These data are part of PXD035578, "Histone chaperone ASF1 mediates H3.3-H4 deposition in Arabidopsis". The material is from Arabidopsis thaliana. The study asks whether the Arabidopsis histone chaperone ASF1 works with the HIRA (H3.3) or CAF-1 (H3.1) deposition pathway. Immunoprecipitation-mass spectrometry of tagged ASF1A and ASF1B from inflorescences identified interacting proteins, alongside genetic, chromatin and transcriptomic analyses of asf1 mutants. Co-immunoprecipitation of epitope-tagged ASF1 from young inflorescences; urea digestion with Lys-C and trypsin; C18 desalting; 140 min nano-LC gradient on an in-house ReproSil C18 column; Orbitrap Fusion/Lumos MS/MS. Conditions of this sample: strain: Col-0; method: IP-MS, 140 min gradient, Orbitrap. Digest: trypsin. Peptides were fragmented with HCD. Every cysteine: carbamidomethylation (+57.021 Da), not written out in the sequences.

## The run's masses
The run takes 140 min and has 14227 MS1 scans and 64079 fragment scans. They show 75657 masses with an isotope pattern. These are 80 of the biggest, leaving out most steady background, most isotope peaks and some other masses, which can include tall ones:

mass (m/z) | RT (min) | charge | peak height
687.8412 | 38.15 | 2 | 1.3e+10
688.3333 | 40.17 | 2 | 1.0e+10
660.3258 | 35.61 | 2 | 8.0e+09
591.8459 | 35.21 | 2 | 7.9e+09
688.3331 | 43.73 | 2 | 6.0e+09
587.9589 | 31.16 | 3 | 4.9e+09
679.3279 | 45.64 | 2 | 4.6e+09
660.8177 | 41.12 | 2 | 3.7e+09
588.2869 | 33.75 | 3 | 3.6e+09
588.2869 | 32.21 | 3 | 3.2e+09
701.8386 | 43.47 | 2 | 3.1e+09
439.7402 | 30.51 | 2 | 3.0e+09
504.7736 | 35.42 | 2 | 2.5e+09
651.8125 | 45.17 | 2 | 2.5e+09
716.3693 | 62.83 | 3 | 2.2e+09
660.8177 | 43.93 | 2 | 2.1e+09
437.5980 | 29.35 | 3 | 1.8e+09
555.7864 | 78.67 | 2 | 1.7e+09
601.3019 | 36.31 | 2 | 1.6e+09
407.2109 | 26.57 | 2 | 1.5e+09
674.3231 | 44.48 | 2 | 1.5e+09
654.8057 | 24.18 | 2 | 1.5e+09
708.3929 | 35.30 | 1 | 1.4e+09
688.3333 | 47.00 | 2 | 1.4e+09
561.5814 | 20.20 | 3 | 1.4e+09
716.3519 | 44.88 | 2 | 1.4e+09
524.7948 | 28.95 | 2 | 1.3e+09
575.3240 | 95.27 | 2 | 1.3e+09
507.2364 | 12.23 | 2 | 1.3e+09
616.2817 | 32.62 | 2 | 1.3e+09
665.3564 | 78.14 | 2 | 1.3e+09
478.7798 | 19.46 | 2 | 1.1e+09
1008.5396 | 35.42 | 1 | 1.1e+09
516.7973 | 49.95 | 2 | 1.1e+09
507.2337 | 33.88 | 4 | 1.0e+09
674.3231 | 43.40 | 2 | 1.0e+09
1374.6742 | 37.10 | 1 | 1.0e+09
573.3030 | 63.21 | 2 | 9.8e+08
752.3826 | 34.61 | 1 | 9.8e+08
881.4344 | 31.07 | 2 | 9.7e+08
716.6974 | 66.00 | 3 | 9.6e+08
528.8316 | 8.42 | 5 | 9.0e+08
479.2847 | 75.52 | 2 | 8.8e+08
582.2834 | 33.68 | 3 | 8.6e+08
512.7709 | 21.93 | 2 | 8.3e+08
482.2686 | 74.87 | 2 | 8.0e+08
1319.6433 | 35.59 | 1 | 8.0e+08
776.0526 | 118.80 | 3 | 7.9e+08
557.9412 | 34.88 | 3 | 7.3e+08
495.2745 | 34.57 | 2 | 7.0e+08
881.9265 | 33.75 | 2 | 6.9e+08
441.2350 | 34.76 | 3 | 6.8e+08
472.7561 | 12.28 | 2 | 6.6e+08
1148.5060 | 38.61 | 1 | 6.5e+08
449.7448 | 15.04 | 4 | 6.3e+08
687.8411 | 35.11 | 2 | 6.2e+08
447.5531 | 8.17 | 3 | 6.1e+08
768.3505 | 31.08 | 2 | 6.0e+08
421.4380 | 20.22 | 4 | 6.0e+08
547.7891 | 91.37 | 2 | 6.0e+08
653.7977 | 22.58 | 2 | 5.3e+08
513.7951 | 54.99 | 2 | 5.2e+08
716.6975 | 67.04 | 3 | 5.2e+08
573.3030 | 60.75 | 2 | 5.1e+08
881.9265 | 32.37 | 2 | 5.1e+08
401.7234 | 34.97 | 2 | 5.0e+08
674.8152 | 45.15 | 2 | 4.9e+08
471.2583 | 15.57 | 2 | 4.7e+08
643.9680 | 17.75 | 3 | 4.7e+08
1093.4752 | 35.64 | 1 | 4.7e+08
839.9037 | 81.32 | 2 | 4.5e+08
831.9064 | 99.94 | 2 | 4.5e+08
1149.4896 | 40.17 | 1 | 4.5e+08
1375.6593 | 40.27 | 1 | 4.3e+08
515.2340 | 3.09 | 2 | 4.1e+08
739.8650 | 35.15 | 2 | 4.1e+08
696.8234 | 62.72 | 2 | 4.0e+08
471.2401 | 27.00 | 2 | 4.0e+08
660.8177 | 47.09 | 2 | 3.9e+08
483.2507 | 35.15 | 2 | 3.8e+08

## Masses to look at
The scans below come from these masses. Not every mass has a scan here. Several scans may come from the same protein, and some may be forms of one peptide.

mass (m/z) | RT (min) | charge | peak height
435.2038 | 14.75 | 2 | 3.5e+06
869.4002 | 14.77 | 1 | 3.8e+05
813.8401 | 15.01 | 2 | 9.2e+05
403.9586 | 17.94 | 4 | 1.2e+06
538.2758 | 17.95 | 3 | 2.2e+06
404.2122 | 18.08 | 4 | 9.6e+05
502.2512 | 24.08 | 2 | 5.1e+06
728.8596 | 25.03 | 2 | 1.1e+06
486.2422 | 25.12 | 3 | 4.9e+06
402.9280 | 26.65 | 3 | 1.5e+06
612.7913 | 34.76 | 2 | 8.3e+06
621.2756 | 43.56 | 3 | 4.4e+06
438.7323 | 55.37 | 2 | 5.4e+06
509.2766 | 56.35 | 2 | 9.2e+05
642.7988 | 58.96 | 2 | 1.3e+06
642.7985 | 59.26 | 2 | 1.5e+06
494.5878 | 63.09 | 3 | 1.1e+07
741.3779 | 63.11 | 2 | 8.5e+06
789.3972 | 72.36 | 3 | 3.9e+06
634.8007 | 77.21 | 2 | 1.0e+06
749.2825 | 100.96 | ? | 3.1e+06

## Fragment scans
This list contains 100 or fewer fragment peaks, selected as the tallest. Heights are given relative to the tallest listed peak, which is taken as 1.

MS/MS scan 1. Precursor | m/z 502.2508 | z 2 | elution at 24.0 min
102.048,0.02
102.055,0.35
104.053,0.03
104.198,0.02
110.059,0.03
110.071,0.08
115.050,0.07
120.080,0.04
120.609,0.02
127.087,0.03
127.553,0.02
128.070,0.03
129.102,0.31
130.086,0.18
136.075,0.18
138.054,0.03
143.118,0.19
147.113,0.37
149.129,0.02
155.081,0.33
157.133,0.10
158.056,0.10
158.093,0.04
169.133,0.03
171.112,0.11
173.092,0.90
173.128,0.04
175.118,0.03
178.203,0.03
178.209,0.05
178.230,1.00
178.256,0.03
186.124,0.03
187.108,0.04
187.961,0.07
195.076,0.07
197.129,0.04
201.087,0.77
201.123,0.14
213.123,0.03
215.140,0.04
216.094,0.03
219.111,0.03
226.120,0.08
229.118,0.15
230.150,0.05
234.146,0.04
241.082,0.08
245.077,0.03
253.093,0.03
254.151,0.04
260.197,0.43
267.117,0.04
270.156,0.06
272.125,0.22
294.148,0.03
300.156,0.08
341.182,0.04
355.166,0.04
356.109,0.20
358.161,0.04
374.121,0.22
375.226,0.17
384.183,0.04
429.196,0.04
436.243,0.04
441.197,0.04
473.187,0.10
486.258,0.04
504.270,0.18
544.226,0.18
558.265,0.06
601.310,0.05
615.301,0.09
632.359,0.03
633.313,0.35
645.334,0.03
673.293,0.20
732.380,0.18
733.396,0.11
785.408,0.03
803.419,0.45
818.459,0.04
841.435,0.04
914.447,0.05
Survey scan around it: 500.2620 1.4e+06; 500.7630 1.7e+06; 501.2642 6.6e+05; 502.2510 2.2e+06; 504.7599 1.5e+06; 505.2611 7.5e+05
Putative peptide: AEAVEEDIK
Match probability: 0.99
Peak annotations: 173.092 is a2 | 201.087 is b2 | 803.419 is y7 | 260.197 is y2 | 147.113 is y1 | 102.055 is immonium E | 633.313 is y5 | 129.102 is y1-H2O | 272.125 is b3 | 374.121 is internal-EED | 356.109 is internal-EED-H2O | 143.118 is internal-AV-CO | 504.270 is y4 | 732.380 is y6 | 130.086 is y1-NH3 | 375.226 is y3 | 229.118 is internal-VE | 201.123 is internal-VE-CO | 171.112 is internal-AV | 473.187 is internal-VEED | 615.301 is y5-H2O | 300.156 is internal-EAV | 914.447 is y8-H2O | 486.258 is y4-H2O | 358.161 is internal-VEE | 245.077 is internal-ED | 785.408 is y7-H2O

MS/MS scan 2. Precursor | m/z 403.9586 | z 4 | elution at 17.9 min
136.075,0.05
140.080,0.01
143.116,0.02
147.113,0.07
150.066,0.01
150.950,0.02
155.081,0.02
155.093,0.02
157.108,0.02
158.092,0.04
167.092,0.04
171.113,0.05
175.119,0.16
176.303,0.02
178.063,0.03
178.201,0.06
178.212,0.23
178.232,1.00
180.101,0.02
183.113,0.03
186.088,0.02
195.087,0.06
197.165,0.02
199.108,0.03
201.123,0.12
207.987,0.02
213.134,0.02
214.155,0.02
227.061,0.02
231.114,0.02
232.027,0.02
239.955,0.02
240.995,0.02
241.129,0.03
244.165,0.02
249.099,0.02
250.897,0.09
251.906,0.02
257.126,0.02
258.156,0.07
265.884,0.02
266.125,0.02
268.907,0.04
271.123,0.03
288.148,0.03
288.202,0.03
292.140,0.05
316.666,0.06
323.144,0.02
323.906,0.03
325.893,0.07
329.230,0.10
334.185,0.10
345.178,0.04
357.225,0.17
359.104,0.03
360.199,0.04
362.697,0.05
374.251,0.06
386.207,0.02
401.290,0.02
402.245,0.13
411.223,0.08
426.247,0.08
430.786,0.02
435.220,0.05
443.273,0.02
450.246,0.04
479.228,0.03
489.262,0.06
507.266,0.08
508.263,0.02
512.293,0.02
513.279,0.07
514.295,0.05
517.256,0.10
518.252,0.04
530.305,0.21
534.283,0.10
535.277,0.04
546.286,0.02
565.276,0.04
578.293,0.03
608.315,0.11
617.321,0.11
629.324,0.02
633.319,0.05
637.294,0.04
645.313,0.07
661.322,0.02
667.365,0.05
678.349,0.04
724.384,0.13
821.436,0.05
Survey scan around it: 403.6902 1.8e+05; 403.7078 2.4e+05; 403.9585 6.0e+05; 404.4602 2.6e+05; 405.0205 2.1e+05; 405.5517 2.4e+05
Putative peptide: RTVCQFPGHQGAVR
Match probability: 0.99
Peak annotations: 530.305 is y5 | 357.225 is b3 | 175.119 is y1 | 402.245 is y4 | 724.384 is y7 | 617.321 is a5 | 517.256 is b4 | 334.185 is y6(2+) | 329.230 is a3 | 411.223 is y8(2+) | 513.279 is y5-NH3 | 258.156 is b2 | 645.313 is b5 | 489.262 is a4 | 292.140 is internal-PGH | 821.436 is y8 | 362.697 is y7(2+) | 667.365 is y6 | 158.092 is y1-NH3 | 241.129 is b2-NH3 | 257.126 is internal-QGA | 661.322 is b12-H2O(2+) | 323.144 is internal-GHQ | 157.108 is y1-H2O

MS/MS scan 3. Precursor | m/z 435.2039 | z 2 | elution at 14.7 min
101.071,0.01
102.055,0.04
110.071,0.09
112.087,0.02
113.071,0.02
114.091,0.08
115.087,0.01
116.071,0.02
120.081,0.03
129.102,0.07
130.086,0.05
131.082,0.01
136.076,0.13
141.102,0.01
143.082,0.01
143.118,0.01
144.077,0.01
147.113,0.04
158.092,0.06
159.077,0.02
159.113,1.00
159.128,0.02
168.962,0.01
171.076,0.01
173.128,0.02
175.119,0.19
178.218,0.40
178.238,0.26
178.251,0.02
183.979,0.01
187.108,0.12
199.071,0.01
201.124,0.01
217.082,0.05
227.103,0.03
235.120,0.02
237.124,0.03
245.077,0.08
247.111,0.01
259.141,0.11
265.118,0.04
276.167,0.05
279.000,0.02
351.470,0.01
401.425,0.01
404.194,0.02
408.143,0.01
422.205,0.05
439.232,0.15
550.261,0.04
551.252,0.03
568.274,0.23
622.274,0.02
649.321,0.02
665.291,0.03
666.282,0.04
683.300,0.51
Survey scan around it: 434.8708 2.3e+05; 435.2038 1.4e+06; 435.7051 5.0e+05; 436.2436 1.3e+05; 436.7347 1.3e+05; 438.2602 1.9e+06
Putative peptide: SVDEYTR
Match probability: 0.99
Peak annotations: 159.113 is a2 | 683.300 is y5 | 568.274 is y4 | 175.119 is y1 | 439.232 is y3 | 136.076 is immonium Y | 187.108 is b2 | 259.141 is y2-NH3 | 245.077 is internal-DE | 158.092 is y1-NH3 | 217.082 is internal-DE-CO | 422.205 is y3-NH3 | 276.167 is y2 | 265.118 is internal-YT | 102.055 is immonium E | 550.261 is y4-H2O | 551.252 is y4-NH3 | 665.291 is y5-H2O | 237.124 is internal-YT-CO | 112.087 is immonium R-NH3 | 408.143 is internal-DEY

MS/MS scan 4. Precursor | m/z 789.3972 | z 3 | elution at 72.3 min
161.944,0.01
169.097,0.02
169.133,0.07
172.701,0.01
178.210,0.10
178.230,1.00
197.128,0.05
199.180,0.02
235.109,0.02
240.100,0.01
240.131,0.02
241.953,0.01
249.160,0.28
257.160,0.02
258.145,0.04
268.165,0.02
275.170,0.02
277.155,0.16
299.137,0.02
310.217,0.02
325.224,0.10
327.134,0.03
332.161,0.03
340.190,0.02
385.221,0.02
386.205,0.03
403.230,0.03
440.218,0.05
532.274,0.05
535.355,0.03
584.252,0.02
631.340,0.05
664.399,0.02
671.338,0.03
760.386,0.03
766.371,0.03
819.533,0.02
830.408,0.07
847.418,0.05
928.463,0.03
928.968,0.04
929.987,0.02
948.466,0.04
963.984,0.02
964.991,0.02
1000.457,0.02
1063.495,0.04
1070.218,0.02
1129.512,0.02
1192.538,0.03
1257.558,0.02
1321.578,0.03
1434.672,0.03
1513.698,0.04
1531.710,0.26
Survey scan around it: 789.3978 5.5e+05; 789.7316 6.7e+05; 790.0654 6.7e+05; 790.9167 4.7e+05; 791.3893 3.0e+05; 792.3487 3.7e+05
Putative peptide: IYYAPVKPLEEDTSEVEQQK
Match probability: 0.99
Peak annotations: 249.160 is a2 | 1531.710 is y13 | 277.155 is b2 | 325.224 is internal-PVK | 169.133 is internal-PV-CO | 830.408 is y14(2+) | 197.128 is internal-PV | 532.274 is y4 | 631.340 is y5 | 847.418 is y7 | 440.218 is b3 | 1513.698 is y13-H2O | 928.968 is y16(2+) M+1 | 948.466 is y8 | 258.145 is y2-NH3 | 1063.495 is y9 | 760.386 is y6 | 332.161 is internal-YAP | 1192.538 is y10 | 766.371 is y13(2+) | 928.463 is y16(2+) | 403.230 is y3 | 1321.578 is y11 | 1434.672 is y12 | 386.205 is y3-NH3 | 327.134 is internal-YY | 275.170 is y2 | 257.160 is y2-H2O | 299.137 is internal-YY-CO | 235.109 is internal-YA | 963.984 is y17(2+) | 385.221 is y3-H2O | 268.165 is internal-APV | 169.097 is internal-AP | 340.190 is internal-PLE | 664.399 is internal-PVKPLE

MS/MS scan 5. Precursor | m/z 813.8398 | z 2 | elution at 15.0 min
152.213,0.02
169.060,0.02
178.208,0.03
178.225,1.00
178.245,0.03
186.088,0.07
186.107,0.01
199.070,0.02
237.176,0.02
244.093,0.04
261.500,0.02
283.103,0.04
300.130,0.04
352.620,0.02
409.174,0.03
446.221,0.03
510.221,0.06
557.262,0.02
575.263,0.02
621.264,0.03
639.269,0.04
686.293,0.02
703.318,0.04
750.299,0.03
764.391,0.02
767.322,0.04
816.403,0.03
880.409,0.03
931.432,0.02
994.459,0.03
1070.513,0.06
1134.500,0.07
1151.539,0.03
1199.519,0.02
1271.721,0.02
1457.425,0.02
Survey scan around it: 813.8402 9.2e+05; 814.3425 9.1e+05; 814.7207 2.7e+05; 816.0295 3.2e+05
Putative peptide: ANNEGM[Oxidation]NLQETM[Oxidation]DK
Match probability: 0.99
Peak annotations: 186.088 is b2 | 510.221 is y4 | 639.269 is y5 | 767.322 is y6 | 283.103 is b3-NH3 | 300.130 is b3 | 446.221 is y4-CH4SO | 994.459 is y8 | 880.409 is y7 | 750.299 is y6-NH3 | 409.174 is y3 | 621.264 is y5-H2O | 575.263 is y5-CH4SO | 169.060 is b2-NH3

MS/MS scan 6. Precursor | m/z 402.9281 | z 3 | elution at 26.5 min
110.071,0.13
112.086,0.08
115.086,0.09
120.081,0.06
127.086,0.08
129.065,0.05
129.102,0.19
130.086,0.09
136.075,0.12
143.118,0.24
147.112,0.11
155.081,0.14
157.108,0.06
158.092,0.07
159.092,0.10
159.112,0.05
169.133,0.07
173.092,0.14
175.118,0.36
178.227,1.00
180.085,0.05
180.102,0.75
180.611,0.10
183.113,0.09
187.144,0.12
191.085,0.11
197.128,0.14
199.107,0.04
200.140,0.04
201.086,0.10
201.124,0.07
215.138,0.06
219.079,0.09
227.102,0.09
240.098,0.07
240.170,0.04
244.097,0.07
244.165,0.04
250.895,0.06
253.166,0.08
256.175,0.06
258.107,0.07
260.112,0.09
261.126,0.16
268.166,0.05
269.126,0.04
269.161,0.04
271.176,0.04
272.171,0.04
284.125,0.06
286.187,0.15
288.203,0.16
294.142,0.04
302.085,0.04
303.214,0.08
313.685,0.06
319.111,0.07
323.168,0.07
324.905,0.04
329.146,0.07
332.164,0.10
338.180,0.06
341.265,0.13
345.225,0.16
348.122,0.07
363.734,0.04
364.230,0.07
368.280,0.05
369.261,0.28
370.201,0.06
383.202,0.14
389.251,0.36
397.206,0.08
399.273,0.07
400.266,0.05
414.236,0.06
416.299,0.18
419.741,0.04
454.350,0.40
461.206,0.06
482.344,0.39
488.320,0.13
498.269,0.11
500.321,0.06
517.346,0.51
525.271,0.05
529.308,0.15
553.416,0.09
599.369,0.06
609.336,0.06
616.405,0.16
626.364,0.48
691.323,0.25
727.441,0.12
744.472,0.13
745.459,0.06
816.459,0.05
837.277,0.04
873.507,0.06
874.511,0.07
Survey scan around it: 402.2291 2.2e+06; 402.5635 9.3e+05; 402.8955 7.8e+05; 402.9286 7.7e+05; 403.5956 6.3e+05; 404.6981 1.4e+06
Putative peptide: RVILVPERPK
Match probability: 0.99
Peak annotations: 626.364 is y5 | 454.350 is a4 | 482.344 is b4 | 369.261 is b3 | 129.102 is y1-H2O | 529.308 is y4 | 341.265 is a3 | 147.112 is y1 | 130.086 is y1-NH3 | 112.086 is immonium R-NH3 | 313.685 is y5(2+) | 609.336 is y5-NH3 | 256.175 is b2 | 120.081 is b2-NH3(2+) | 400.266 is y3 | 244.165 is y2

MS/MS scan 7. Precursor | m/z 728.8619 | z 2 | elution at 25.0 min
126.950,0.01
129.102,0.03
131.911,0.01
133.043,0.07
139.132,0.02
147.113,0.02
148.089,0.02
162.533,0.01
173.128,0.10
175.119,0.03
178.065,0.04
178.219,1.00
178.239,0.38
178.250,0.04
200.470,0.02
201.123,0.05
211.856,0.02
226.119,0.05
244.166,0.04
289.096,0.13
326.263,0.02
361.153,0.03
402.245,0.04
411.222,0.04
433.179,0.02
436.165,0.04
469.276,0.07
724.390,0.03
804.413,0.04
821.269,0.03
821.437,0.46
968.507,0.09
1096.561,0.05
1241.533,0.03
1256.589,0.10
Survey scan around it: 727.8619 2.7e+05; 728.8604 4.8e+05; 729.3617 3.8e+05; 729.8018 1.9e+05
Against scan 2, this peptide measures about 156.10 Da lighter. The peaks in common include that scan's y1, y4, y7, y8 and y8(2+). Shifted by that mass: scan 2's b3 to 201.123 (b2 here), b4 to 361.153 (b3 here).
Putative peptide: TVCQFPGHQGAVR
Match probability: 0.99
Peak annotations: 821.437 is y8 | 173.128 is a2 | 1256.589 is y11 | 968.507 is y9 | 133.043 is immonium C(cam) | 1096.561 is y10 | 201.123 is b2 | 411.222 is y8(2+) | 804.413 is y8-NH3 | 402.245 is y4 | 436.165 is internal-CQF | 175.119 is y1 | 361.153 is b3 | 724.390 is y7

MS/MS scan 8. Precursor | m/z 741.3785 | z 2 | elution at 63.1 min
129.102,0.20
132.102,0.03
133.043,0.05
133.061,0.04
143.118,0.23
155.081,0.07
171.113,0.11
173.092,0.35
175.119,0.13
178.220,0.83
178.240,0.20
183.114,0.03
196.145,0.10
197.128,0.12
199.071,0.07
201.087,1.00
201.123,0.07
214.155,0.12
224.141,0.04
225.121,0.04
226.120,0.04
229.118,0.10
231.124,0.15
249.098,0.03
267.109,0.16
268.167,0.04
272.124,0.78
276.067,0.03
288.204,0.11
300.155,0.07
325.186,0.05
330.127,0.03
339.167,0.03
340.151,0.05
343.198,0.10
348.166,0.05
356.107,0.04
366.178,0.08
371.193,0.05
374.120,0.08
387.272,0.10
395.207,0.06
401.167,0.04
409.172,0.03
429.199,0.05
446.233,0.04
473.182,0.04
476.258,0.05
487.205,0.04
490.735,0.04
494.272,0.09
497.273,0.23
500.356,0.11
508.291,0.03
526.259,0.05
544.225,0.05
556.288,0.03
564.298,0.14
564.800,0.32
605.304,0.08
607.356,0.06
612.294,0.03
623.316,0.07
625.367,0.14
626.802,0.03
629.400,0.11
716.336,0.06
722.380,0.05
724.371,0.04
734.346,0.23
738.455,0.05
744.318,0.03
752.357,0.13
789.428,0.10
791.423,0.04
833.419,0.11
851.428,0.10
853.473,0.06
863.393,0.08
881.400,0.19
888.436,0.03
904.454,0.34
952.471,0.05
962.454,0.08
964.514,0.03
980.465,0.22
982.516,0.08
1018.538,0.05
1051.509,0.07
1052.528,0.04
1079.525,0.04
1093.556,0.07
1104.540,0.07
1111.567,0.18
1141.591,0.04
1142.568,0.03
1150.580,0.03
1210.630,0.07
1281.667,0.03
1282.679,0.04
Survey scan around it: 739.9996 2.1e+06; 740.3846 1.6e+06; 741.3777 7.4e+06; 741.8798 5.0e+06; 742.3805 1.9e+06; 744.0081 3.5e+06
Compared with scan 1, this peptide measures about 478.26 Da heavier. Shared peaks include scan 1's b2 and b3. Moved by the same mass: scan 1's y1 to 625.367 (y5 here), y2 to 738.455 (y6 here), y3 to 853.473 (y7 here), y4 to 982.516 (y8 here), y5 to 1111.567 (y9 here).
Putative peptide: AEAVEEDIKHEVL
Match probability: 0.99
Peak annotations: 201.087 is b2 | 272.124 is b3 | 173.092 is a2 | 497.273 is y4 | 1111.567 is y9 | 625.367 is y5 | 343.198 is a4 | 494.272 is internal-DIKH | 366.178 is internal-HEV | 374.120 is internal-EED | 982.516 is y8 | 1093.556 is y9-H2O | 1210.630 is y10 | 300.155 is internal-EAV | 1104.540 is b10-H2O | 853.473 is y7 | 395.207 is internal-KHE | 607.356 is y5-H2O | 429.199 is internal-EAVE | 371.193 is b4 | 738.455 is y6 | 348.166 is internal-HEV-H2O | 487.205 is internal-EEDI | 356.107 is internal-EED-H2O | 1282.679 is y11 M+1 | 132.102 is y1 | 964.514 is y8-H2O | 1281.667 is y11 | 556.288 is y9(2+) | 508.291 is internal-IKHE

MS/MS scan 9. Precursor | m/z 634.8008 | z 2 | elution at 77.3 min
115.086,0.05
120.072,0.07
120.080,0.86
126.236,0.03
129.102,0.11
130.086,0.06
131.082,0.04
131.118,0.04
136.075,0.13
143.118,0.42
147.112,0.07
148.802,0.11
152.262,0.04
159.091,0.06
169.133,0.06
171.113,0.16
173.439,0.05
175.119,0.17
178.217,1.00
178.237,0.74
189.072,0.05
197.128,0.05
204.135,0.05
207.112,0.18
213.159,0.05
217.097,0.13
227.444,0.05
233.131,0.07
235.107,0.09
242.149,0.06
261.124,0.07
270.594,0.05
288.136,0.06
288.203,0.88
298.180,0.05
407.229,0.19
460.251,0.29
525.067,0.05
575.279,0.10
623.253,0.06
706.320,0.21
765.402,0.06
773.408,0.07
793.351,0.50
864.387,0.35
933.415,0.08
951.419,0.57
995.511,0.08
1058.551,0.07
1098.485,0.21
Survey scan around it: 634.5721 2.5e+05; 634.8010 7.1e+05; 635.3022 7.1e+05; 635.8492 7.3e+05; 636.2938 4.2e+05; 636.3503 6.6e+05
Putative peptide: GIFSASMDGDIR
Match probability: 0.99
Peak annotations: 288.203 is y2 | 120.080 is immonium F | 951.419 is y9 | 793.351 is y7 | 143.118 is a2 | 864.387 is y8 | 460.251 is y4 | 706.320 is y6 | 1098.485 is y10 | 207.112 is internal-FS-CO | 175.119 is y1 | 171.113 is b2 | 217.097 is internal-FS-H2O | 575.279 is y5 | 235.107 is internal-FS | 933.415 is y9-H2O

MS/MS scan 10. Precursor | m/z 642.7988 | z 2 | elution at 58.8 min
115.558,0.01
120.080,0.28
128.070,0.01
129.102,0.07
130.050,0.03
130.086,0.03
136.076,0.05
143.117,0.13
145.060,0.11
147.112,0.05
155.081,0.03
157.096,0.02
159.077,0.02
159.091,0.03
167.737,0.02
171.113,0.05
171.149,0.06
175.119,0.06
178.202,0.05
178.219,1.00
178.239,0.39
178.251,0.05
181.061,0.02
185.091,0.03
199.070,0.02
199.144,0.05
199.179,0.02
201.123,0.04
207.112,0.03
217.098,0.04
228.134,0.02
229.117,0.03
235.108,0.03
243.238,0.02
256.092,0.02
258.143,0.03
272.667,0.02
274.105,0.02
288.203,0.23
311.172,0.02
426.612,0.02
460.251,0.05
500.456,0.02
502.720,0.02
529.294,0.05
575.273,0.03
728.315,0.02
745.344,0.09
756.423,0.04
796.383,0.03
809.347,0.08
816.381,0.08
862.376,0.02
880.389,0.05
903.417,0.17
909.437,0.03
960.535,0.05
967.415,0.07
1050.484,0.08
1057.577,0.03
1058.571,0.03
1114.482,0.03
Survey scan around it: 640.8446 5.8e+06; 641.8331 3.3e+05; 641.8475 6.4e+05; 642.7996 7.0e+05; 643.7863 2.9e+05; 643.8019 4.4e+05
Relative to scan 9, this peptide measures about 16.00 Da heavier. Recurring here: that scan's b2, y1, y2, y4 and y5. Shifted by that mass: scan 9's y7 to 809.347, y8 to 880.389, y9 to 967.415, y10 to 1114.482.
Putative peptide: GIFSASM[Oxidation]DGDIR
Match probability: 0.99
Peak annotations: 120.080 is immonium F | 288.203 is y2 | 903.417 is y9-CH4SO | 143.117 is a2 | 745.344 is y7-CH4SO | 816.381 is y8-CH4SO | 1050.484 is y10-CH4SO | 809.347 is y7 | 967.415 is y9 | 175.119 is y1 | 460.251 is y4 | 171.113 is b2 | 880.389 is y8 | 575.273 is y5 | 1114.482 is y10 | 862.376 is y8-H2O

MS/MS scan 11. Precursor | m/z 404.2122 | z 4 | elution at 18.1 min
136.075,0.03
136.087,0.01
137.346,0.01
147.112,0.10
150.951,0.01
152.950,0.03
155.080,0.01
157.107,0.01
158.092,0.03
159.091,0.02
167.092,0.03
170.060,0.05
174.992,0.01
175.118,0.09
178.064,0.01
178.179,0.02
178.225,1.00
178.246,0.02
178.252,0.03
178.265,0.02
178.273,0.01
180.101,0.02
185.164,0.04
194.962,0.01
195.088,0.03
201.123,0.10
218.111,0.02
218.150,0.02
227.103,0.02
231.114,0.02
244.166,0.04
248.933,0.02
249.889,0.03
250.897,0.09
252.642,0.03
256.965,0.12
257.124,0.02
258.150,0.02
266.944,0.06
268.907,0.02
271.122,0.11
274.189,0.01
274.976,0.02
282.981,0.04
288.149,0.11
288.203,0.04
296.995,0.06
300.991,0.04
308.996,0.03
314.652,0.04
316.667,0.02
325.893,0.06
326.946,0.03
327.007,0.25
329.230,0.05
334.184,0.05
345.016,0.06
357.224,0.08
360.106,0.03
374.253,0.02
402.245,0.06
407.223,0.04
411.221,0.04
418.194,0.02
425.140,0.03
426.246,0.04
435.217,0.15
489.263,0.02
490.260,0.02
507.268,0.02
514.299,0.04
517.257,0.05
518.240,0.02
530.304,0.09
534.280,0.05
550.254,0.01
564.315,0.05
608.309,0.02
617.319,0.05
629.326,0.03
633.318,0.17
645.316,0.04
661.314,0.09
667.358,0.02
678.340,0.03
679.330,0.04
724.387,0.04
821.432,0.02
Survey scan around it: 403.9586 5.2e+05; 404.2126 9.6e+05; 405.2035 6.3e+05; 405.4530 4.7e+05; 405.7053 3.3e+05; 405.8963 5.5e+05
Putative peptide: RTVCQFPGHQGAVR isolated at M+1
Match probability: 0.90
Peak annotations: 530.304 is y5 | 175.118 is y1 | 661.314 is b12-H2O(2+) | 357.224 is b3 | 402.245 is y4 | 517.257 is b4 | 334.184 is y6(2+) | 329.230 is a3 | 617.319 is a5 | 724.387 is y7 | 314.652 is b5-NH3(2+) | 411.221 is y8(2+) | 645.316 is b5 | 158.092 is y1-NH3 | 678.340 is y12(2+) | 821.432 is y8 | 667.358 is y6 | 489.263 is a4 | 157.107 is y1-H2O | 274.189 is y2

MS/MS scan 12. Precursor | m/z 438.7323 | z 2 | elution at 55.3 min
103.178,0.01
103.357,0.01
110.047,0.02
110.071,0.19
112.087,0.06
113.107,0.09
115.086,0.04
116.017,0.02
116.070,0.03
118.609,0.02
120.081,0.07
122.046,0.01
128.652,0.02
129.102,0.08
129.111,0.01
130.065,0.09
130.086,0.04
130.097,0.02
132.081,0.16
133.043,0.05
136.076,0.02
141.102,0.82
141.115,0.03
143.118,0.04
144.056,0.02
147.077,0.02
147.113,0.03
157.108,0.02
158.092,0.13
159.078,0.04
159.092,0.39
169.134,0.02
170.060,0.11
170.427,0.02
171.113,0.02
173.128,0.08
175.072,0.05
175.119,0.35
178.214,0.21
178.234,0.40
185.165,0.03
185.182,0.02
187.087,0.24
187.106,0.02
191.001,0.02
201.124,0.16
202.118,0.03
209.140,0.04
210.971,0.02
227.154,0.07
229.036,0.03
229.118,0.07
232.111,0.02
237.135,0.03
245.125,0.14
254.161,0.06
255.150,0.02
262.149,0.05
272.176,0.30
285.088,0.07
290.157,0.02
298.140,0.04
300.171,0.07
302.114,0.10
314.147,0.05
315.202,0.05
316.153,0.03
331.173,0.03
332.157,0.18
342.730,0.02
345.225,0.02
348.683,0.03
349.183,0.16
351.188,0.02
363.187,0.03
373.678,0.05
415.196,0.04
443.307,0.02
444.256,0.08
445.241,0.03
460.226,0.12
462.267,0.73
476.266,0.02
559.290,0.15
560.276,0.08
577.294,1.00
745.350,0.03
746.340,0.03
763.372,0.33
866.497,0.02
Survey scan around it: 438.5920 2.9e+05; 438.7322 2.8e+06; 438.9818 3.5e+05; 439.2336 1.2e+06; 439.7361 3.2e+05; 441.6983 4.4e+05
Putative peptide: LWDISSR
Match probability: 0.99
Peak annotations: 577.294 is y5 | 462.267 is y4 | 159.092 is immonium W | 175.119 is y1 | 763.372 is y6 | 272.176 is a2 | 332.157 is y3-NH3 | 349.183 is y3 | 201.124 is internal-IS | 245.125 is y2-NH3 | 158.092 is y1-NH3 | 302.114 is internal-WD | 173.128 is internal-IS-CO | 444.256 is y4-H2O | 300.171 is b2 | 229.118 is internal-DI | 112.087 is immonium R-NH3 | 262.149 is y2 | 373.678 is y6-NH3(2+) | 175.072 is internal-SS | 298.140 is internal-DIS-H2O | 415.196 is b3 | 746.340 is y6-NH3 | 331.173 is y3-H2O | 316.153 is internal-DIS | 445.241 is y4-NH3 | 157.108 is y1-H2O | 147.077 is internal-SS-CO

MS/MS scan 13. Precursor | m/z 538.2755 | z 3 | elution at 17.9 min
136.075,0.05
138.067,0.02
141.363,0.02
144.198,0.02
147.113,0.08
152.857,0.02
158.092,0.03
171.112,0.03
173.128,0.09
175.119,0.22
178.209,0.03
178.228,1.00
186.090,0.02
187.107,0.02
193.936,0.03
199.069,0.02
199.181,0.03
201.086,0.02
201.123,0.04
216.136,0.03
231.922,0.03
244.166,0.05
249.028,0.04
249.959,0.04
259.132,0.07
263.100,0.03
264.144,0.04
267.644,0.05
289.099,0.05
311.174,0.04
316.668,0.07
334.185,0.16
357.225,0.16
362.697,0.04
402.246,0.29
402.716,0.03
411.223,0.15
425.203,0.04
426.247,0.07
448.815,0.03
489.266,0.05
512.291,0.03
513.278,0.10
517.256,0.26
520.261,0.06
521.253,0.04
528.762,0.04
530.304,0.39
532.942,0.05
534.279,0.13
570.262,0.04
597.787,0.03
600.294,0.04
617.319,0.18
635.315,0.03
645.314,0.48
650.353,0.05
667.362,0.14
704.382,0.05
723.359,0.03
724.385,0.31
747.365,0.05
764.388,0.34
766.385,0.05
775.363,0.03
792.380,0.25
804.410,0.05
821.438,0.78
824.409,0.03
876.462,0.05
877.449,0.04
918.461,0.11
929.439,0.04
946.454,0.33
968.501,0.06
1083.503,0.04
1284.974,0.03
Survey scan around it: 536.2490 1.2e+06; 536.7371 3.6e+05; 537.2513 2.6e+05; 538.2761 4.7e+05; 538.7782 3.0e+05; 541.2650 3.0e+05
The same neutral mass as scan 2, at another charge and at about the same time. Shared peaks include scan 2's y4, y5, y6, y6(2+), y7, y7(2+), y8 and y8(2+).
Putative peptide: RTVCQFPGHQGAVR
Match probability: 0.99
Peak annotations: 821.438 is y8 | 645.314 is b5 | 530.304 is y5 | 764.388 is a6 | 946.454 is b8 | 724.385 is y7 | 402.246 is y4 | 517.256 is b4 | 792.380 is b6 | 175.119 is y1 | 617.319 is a5 | 357.225 is b3 | 334.185 is y6(2+) | 411.223 is y8(2+) | 667.362 is y6 | 918.461 is a8 | 513.278 is y5-NH3 | 173.128 is internal-TV-CO | 259.132 is b4(2+) | 968.501 is y9 | 804.410 is y8-NH3 | 289.099 is internal-CQ | 201.123 is internal-TV | 1083.503 is b9 | 929.439 is b8-NH3 | 362.697 is y7(2+) | 775.363 is b6-NH3 | 158.092 is y1-NH3 | 171.112 is internal-AV

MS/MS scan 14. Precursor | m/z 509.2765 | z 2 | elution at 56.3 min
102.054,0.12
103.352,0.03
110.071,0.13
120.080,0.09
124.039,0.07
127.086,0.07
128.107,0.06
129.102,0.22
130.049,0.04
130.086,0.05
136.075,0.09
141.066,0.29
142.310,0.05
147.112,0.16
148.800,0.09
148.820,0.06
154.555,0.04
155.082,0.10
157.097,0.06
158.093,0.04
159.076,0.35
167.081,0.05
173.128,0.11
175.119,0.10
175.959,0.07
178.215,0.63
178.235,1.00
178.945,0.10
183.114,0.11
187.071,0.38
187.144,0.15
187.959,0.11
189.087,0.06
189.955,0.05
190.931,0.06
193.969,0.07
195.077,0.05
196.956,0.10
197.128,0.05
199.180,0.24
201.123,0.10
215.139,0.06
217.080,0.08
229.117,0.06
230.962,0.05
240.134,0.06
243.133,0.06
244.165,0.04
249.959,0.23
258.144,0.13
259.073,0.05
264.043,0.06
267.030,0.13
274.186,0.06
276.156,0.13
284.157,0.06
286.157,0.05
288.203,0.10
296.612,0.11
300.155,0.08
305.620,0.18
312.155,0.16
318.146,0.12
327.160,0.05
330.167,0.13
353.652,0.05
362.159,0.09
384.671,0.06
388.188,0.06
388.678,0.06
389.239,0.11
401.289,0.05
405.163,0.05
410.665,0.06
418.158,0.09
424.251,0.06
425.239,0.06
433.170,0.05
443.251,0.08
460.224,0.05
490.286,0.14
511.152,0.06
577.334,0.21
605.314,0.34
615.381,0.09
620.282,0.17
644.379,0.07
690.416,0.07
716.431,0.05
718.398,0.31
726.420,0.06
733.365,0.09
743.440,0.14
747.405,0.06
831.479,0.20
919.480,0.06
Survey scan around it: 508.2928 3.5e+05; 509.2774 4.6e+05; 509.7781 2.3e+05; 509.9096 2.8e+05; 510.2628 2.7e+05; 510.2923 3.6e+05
Putative peptide: EGLIETLDK
Match probability: 0.55
Peak annotations: 187.071 is b2 | 159.076 is a2 | 605.314 is y5 | 718.398 is y6 | 129.102 is y1-H2O | 831.479 is y7 | 147.112 is y1 | 102.054 is a1 | 300.155 is b3 | 130.086 is y1-NH3

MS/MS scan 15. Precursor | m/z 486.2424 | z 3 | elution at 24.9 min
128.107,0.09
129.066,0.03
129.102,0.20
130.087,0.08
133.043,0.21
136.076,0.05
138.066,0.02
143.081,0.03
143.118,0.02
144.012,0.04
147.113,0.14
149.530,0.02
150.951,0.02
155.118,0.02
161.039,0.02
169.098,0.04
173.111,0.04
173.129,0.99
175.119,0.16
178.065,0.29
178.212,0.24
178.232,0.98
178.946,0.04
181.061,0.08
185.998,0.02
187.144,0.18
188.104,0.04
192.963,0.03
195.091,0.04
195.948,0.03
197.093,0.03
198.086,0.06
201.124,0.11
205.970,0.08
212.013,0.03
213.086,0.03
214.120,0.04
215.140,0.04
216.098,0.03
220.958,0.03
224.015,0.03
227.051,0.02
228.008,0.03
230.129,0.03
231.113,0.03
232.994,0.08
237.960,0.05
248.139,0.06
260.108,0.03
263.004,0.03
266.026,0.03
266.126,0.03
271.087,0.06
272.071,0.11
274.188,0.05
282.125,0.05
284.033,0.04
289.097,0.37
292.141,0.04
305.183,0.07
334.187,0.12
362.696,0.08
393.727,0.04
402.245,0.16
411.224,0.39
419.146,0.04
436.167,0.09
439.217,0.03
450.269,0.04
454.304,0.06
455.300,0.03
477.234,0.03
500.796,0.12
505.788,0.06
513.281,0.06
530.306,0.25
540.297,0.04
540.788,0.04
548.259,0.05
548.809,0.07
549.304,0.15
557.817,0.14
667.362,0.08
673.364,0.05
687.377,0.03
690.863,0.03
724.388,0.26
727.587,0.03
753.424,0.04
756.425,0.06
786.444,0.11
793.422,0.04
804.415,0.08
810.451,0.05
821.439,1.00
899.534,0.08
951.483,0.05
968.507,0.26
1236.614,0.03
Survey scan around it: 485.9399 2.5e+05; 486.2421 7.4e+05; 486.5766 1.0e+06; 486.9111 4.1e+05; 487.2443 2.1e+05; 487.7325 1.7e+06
The same neutral mass as scan 7, in a different charge state and at about the same time. The peaks in common include that scan's b2, y1, y4, y7, y8, y8(2+) and y9.
Putative peptide: TVCQFPGHQGAVR
Match probability: 0.99
Peak annotations: 821.439 is y8 | 173.129 is a2 | 411.224 is y8(2+) | 968.507 is y9 | 724.388 is y7 | 530.306 is y5 | 133.043 is immonium C(cam) | 175.119 is y1 | 402.245 is y4 | 334.187 is y6(2+) | 201.124 is b2 | 436.167 is internal-CQF | 362.696 is y7(2+) | 667.362 is y6 | 804.415 is y8-NH3 | 513.281 is y5-NH3 | 274.188 is y2 | 548.259 is internal-PGHQGA | 951.483 is y9-NH3 | 292.141 is internal-PGH

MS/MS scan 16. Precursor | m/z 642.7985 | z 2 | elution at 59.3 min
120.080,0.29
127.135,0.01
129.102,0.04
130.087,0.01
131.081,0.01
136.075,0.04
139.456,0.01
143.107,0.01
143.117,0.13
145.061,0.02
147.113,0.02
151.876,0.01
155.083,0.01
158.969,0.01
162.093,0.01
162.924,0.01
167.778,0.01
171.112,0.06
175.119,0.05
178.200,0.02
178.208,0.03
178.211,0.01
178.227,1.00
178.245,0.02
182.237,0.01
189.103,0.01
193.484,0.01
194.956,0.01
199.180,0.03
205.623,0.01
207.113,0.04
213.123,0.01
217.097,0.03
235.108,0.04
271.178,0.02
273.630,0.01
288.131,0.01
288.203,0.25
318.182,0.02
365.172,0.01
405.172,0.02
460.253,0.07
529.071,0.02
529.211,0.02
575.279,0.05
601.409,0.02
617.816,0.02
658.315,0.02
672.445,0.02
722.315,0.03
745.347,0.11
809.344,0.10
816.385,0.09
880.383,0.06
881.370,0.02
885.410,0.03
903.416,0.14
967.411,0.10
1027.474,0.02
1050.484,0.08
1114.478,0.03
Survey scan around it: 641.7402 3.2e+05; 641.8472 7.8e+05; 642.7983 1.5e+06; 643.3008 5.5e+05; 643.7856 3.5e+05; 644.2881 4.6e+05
Same precursor as scan 10 and at about the same time. The peaks in common include scan 10's y1, y2, y4, y5, y7, y8, y9 and y10.
Putative peptide: GIFSASM[Oxidation]DGDIR
Match probability: 0.99
Peak annotations: 120.080 is immonium F | 288.203 is y2 | 903.416 is y9-CH4SO | 143.117 is a2 | 745.347 is y7-CH4SO | 809.344 is y7 | 967.411 is y9 | 816.385 is y8-CH4SO | 1050.484 is y10-CH4SO | 460.253 is y4 | 880.383 is y8 | 171.112 is b2 | 175.119 is y1 | 575.279 is y5 | 722.315 is y6 | 1114.478 is y10 | 658.315 is y6-CH4SO | 405.172 is y7(2+) | 271.178 is y2-NH3 | 318.182 is b3

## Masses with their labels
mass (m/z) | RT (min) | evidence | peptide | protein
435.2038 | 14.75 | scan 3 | SVDEYTR | DDB1- and CUL4-associated factor 13 (A0A178UZJ7)
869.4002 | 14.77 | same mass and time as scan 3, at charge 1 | SVDEYTR | DDB1- and CUL4-associated factor 13 (A0A178UZJ7)
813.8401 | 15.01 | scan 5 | ANNEGM[Oxidation]NLQETM[Oxidation]DK | Pinin/SDK/MemA protein domain-containing protein (A0A654E9Y9)
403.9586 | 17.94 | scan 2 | RTVCQFPGHQGAVR | DDB1- and CUL4-associated factor 13 (A0A178UZJ7)
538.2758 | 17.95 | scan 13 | RTVCQFPGHQGAVR | DDB1- and CUL4-associated factor 13 (A0A178UZJ7)
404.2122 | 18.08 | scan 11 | RTVCQFPGHQGAVR isolated at M+1 | DDB1- and CUL4-associated factor 13 (A0A178UZJ7)
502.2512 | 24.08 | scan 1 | AEAVEEDIK | Pinin/SDK/MemA protein domain-containing protein (A0A654E9Y9)
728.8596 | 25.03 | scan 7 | TVCQFPGHQGAVR | DDB1- and CUL4-associated factor 13 (A0A178UZJ7)
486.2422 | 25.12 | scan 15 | TVCQFPGHQGAVR | DDB1- and CUL4-associated factor 13 (A0A178UZJ7)
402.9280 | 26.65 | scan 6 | RVILVPERPK | AGD3
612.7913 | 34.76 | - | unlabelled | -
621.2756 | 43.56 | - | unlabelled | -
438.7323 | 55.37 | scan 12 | LWDISSR | DDB1- and CUL4-associated factor 13 (A0A178UZJ7)
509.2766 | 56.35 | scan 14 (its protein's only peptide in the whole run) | EGLIETLDK (uncertain) | CEPR1, if the peptide is right (rests on one peptide)
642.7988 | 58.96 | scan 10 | GIFSASM[Oxidation]DGDIR | DDB1- and CUL4-associated factor 13 (A0A178UZJ7)
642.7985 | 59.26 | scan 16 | GIFSASM[Oxidation]DGDIR | DDB1- and CUL4-associated factor 13 (A0A178UZJ7)
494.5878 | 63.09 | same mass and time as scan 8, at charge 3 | AEAVEEDIKHEVL | Pinin/SDK/MemA protein domain-containing protein (A0A654E9Y9)
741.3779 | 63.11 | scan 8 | AEAVEEDIKHEVL | Pinin/SDK/MemA protein domain-containing protein (A0A654E9Y9)
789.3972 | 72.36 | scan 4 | IYYAPVKPLEEDTSEVEQQK | Pinin/SDK/MemA protein domain-containing protein (A0A654E9Y9)
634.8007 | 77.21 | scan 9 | GIFSASMDGDIR | DDB1- and CUL4-associated factor 13 (A0A178UZJ7)
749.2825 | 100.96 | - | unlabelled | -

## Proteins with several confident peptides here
- Scans 1, 4, 5 and 8: 4 peptides of Pinin/SDK/MemA protein domain-containing protein (At1g15200, A0A654E9Y9). These scans cover residues 315-334, 380-393 and 458-470 of its 470 residues.
- Scans 2, 3, 7, 9, 10, 11, 12, 13, 15 and 16: 5 peptides of DDB1- and CUL4-associated factor 13 (At4g28450, A0A178UZJ7). These scans cover residues 9-15 and 81-113 of its 452 residues.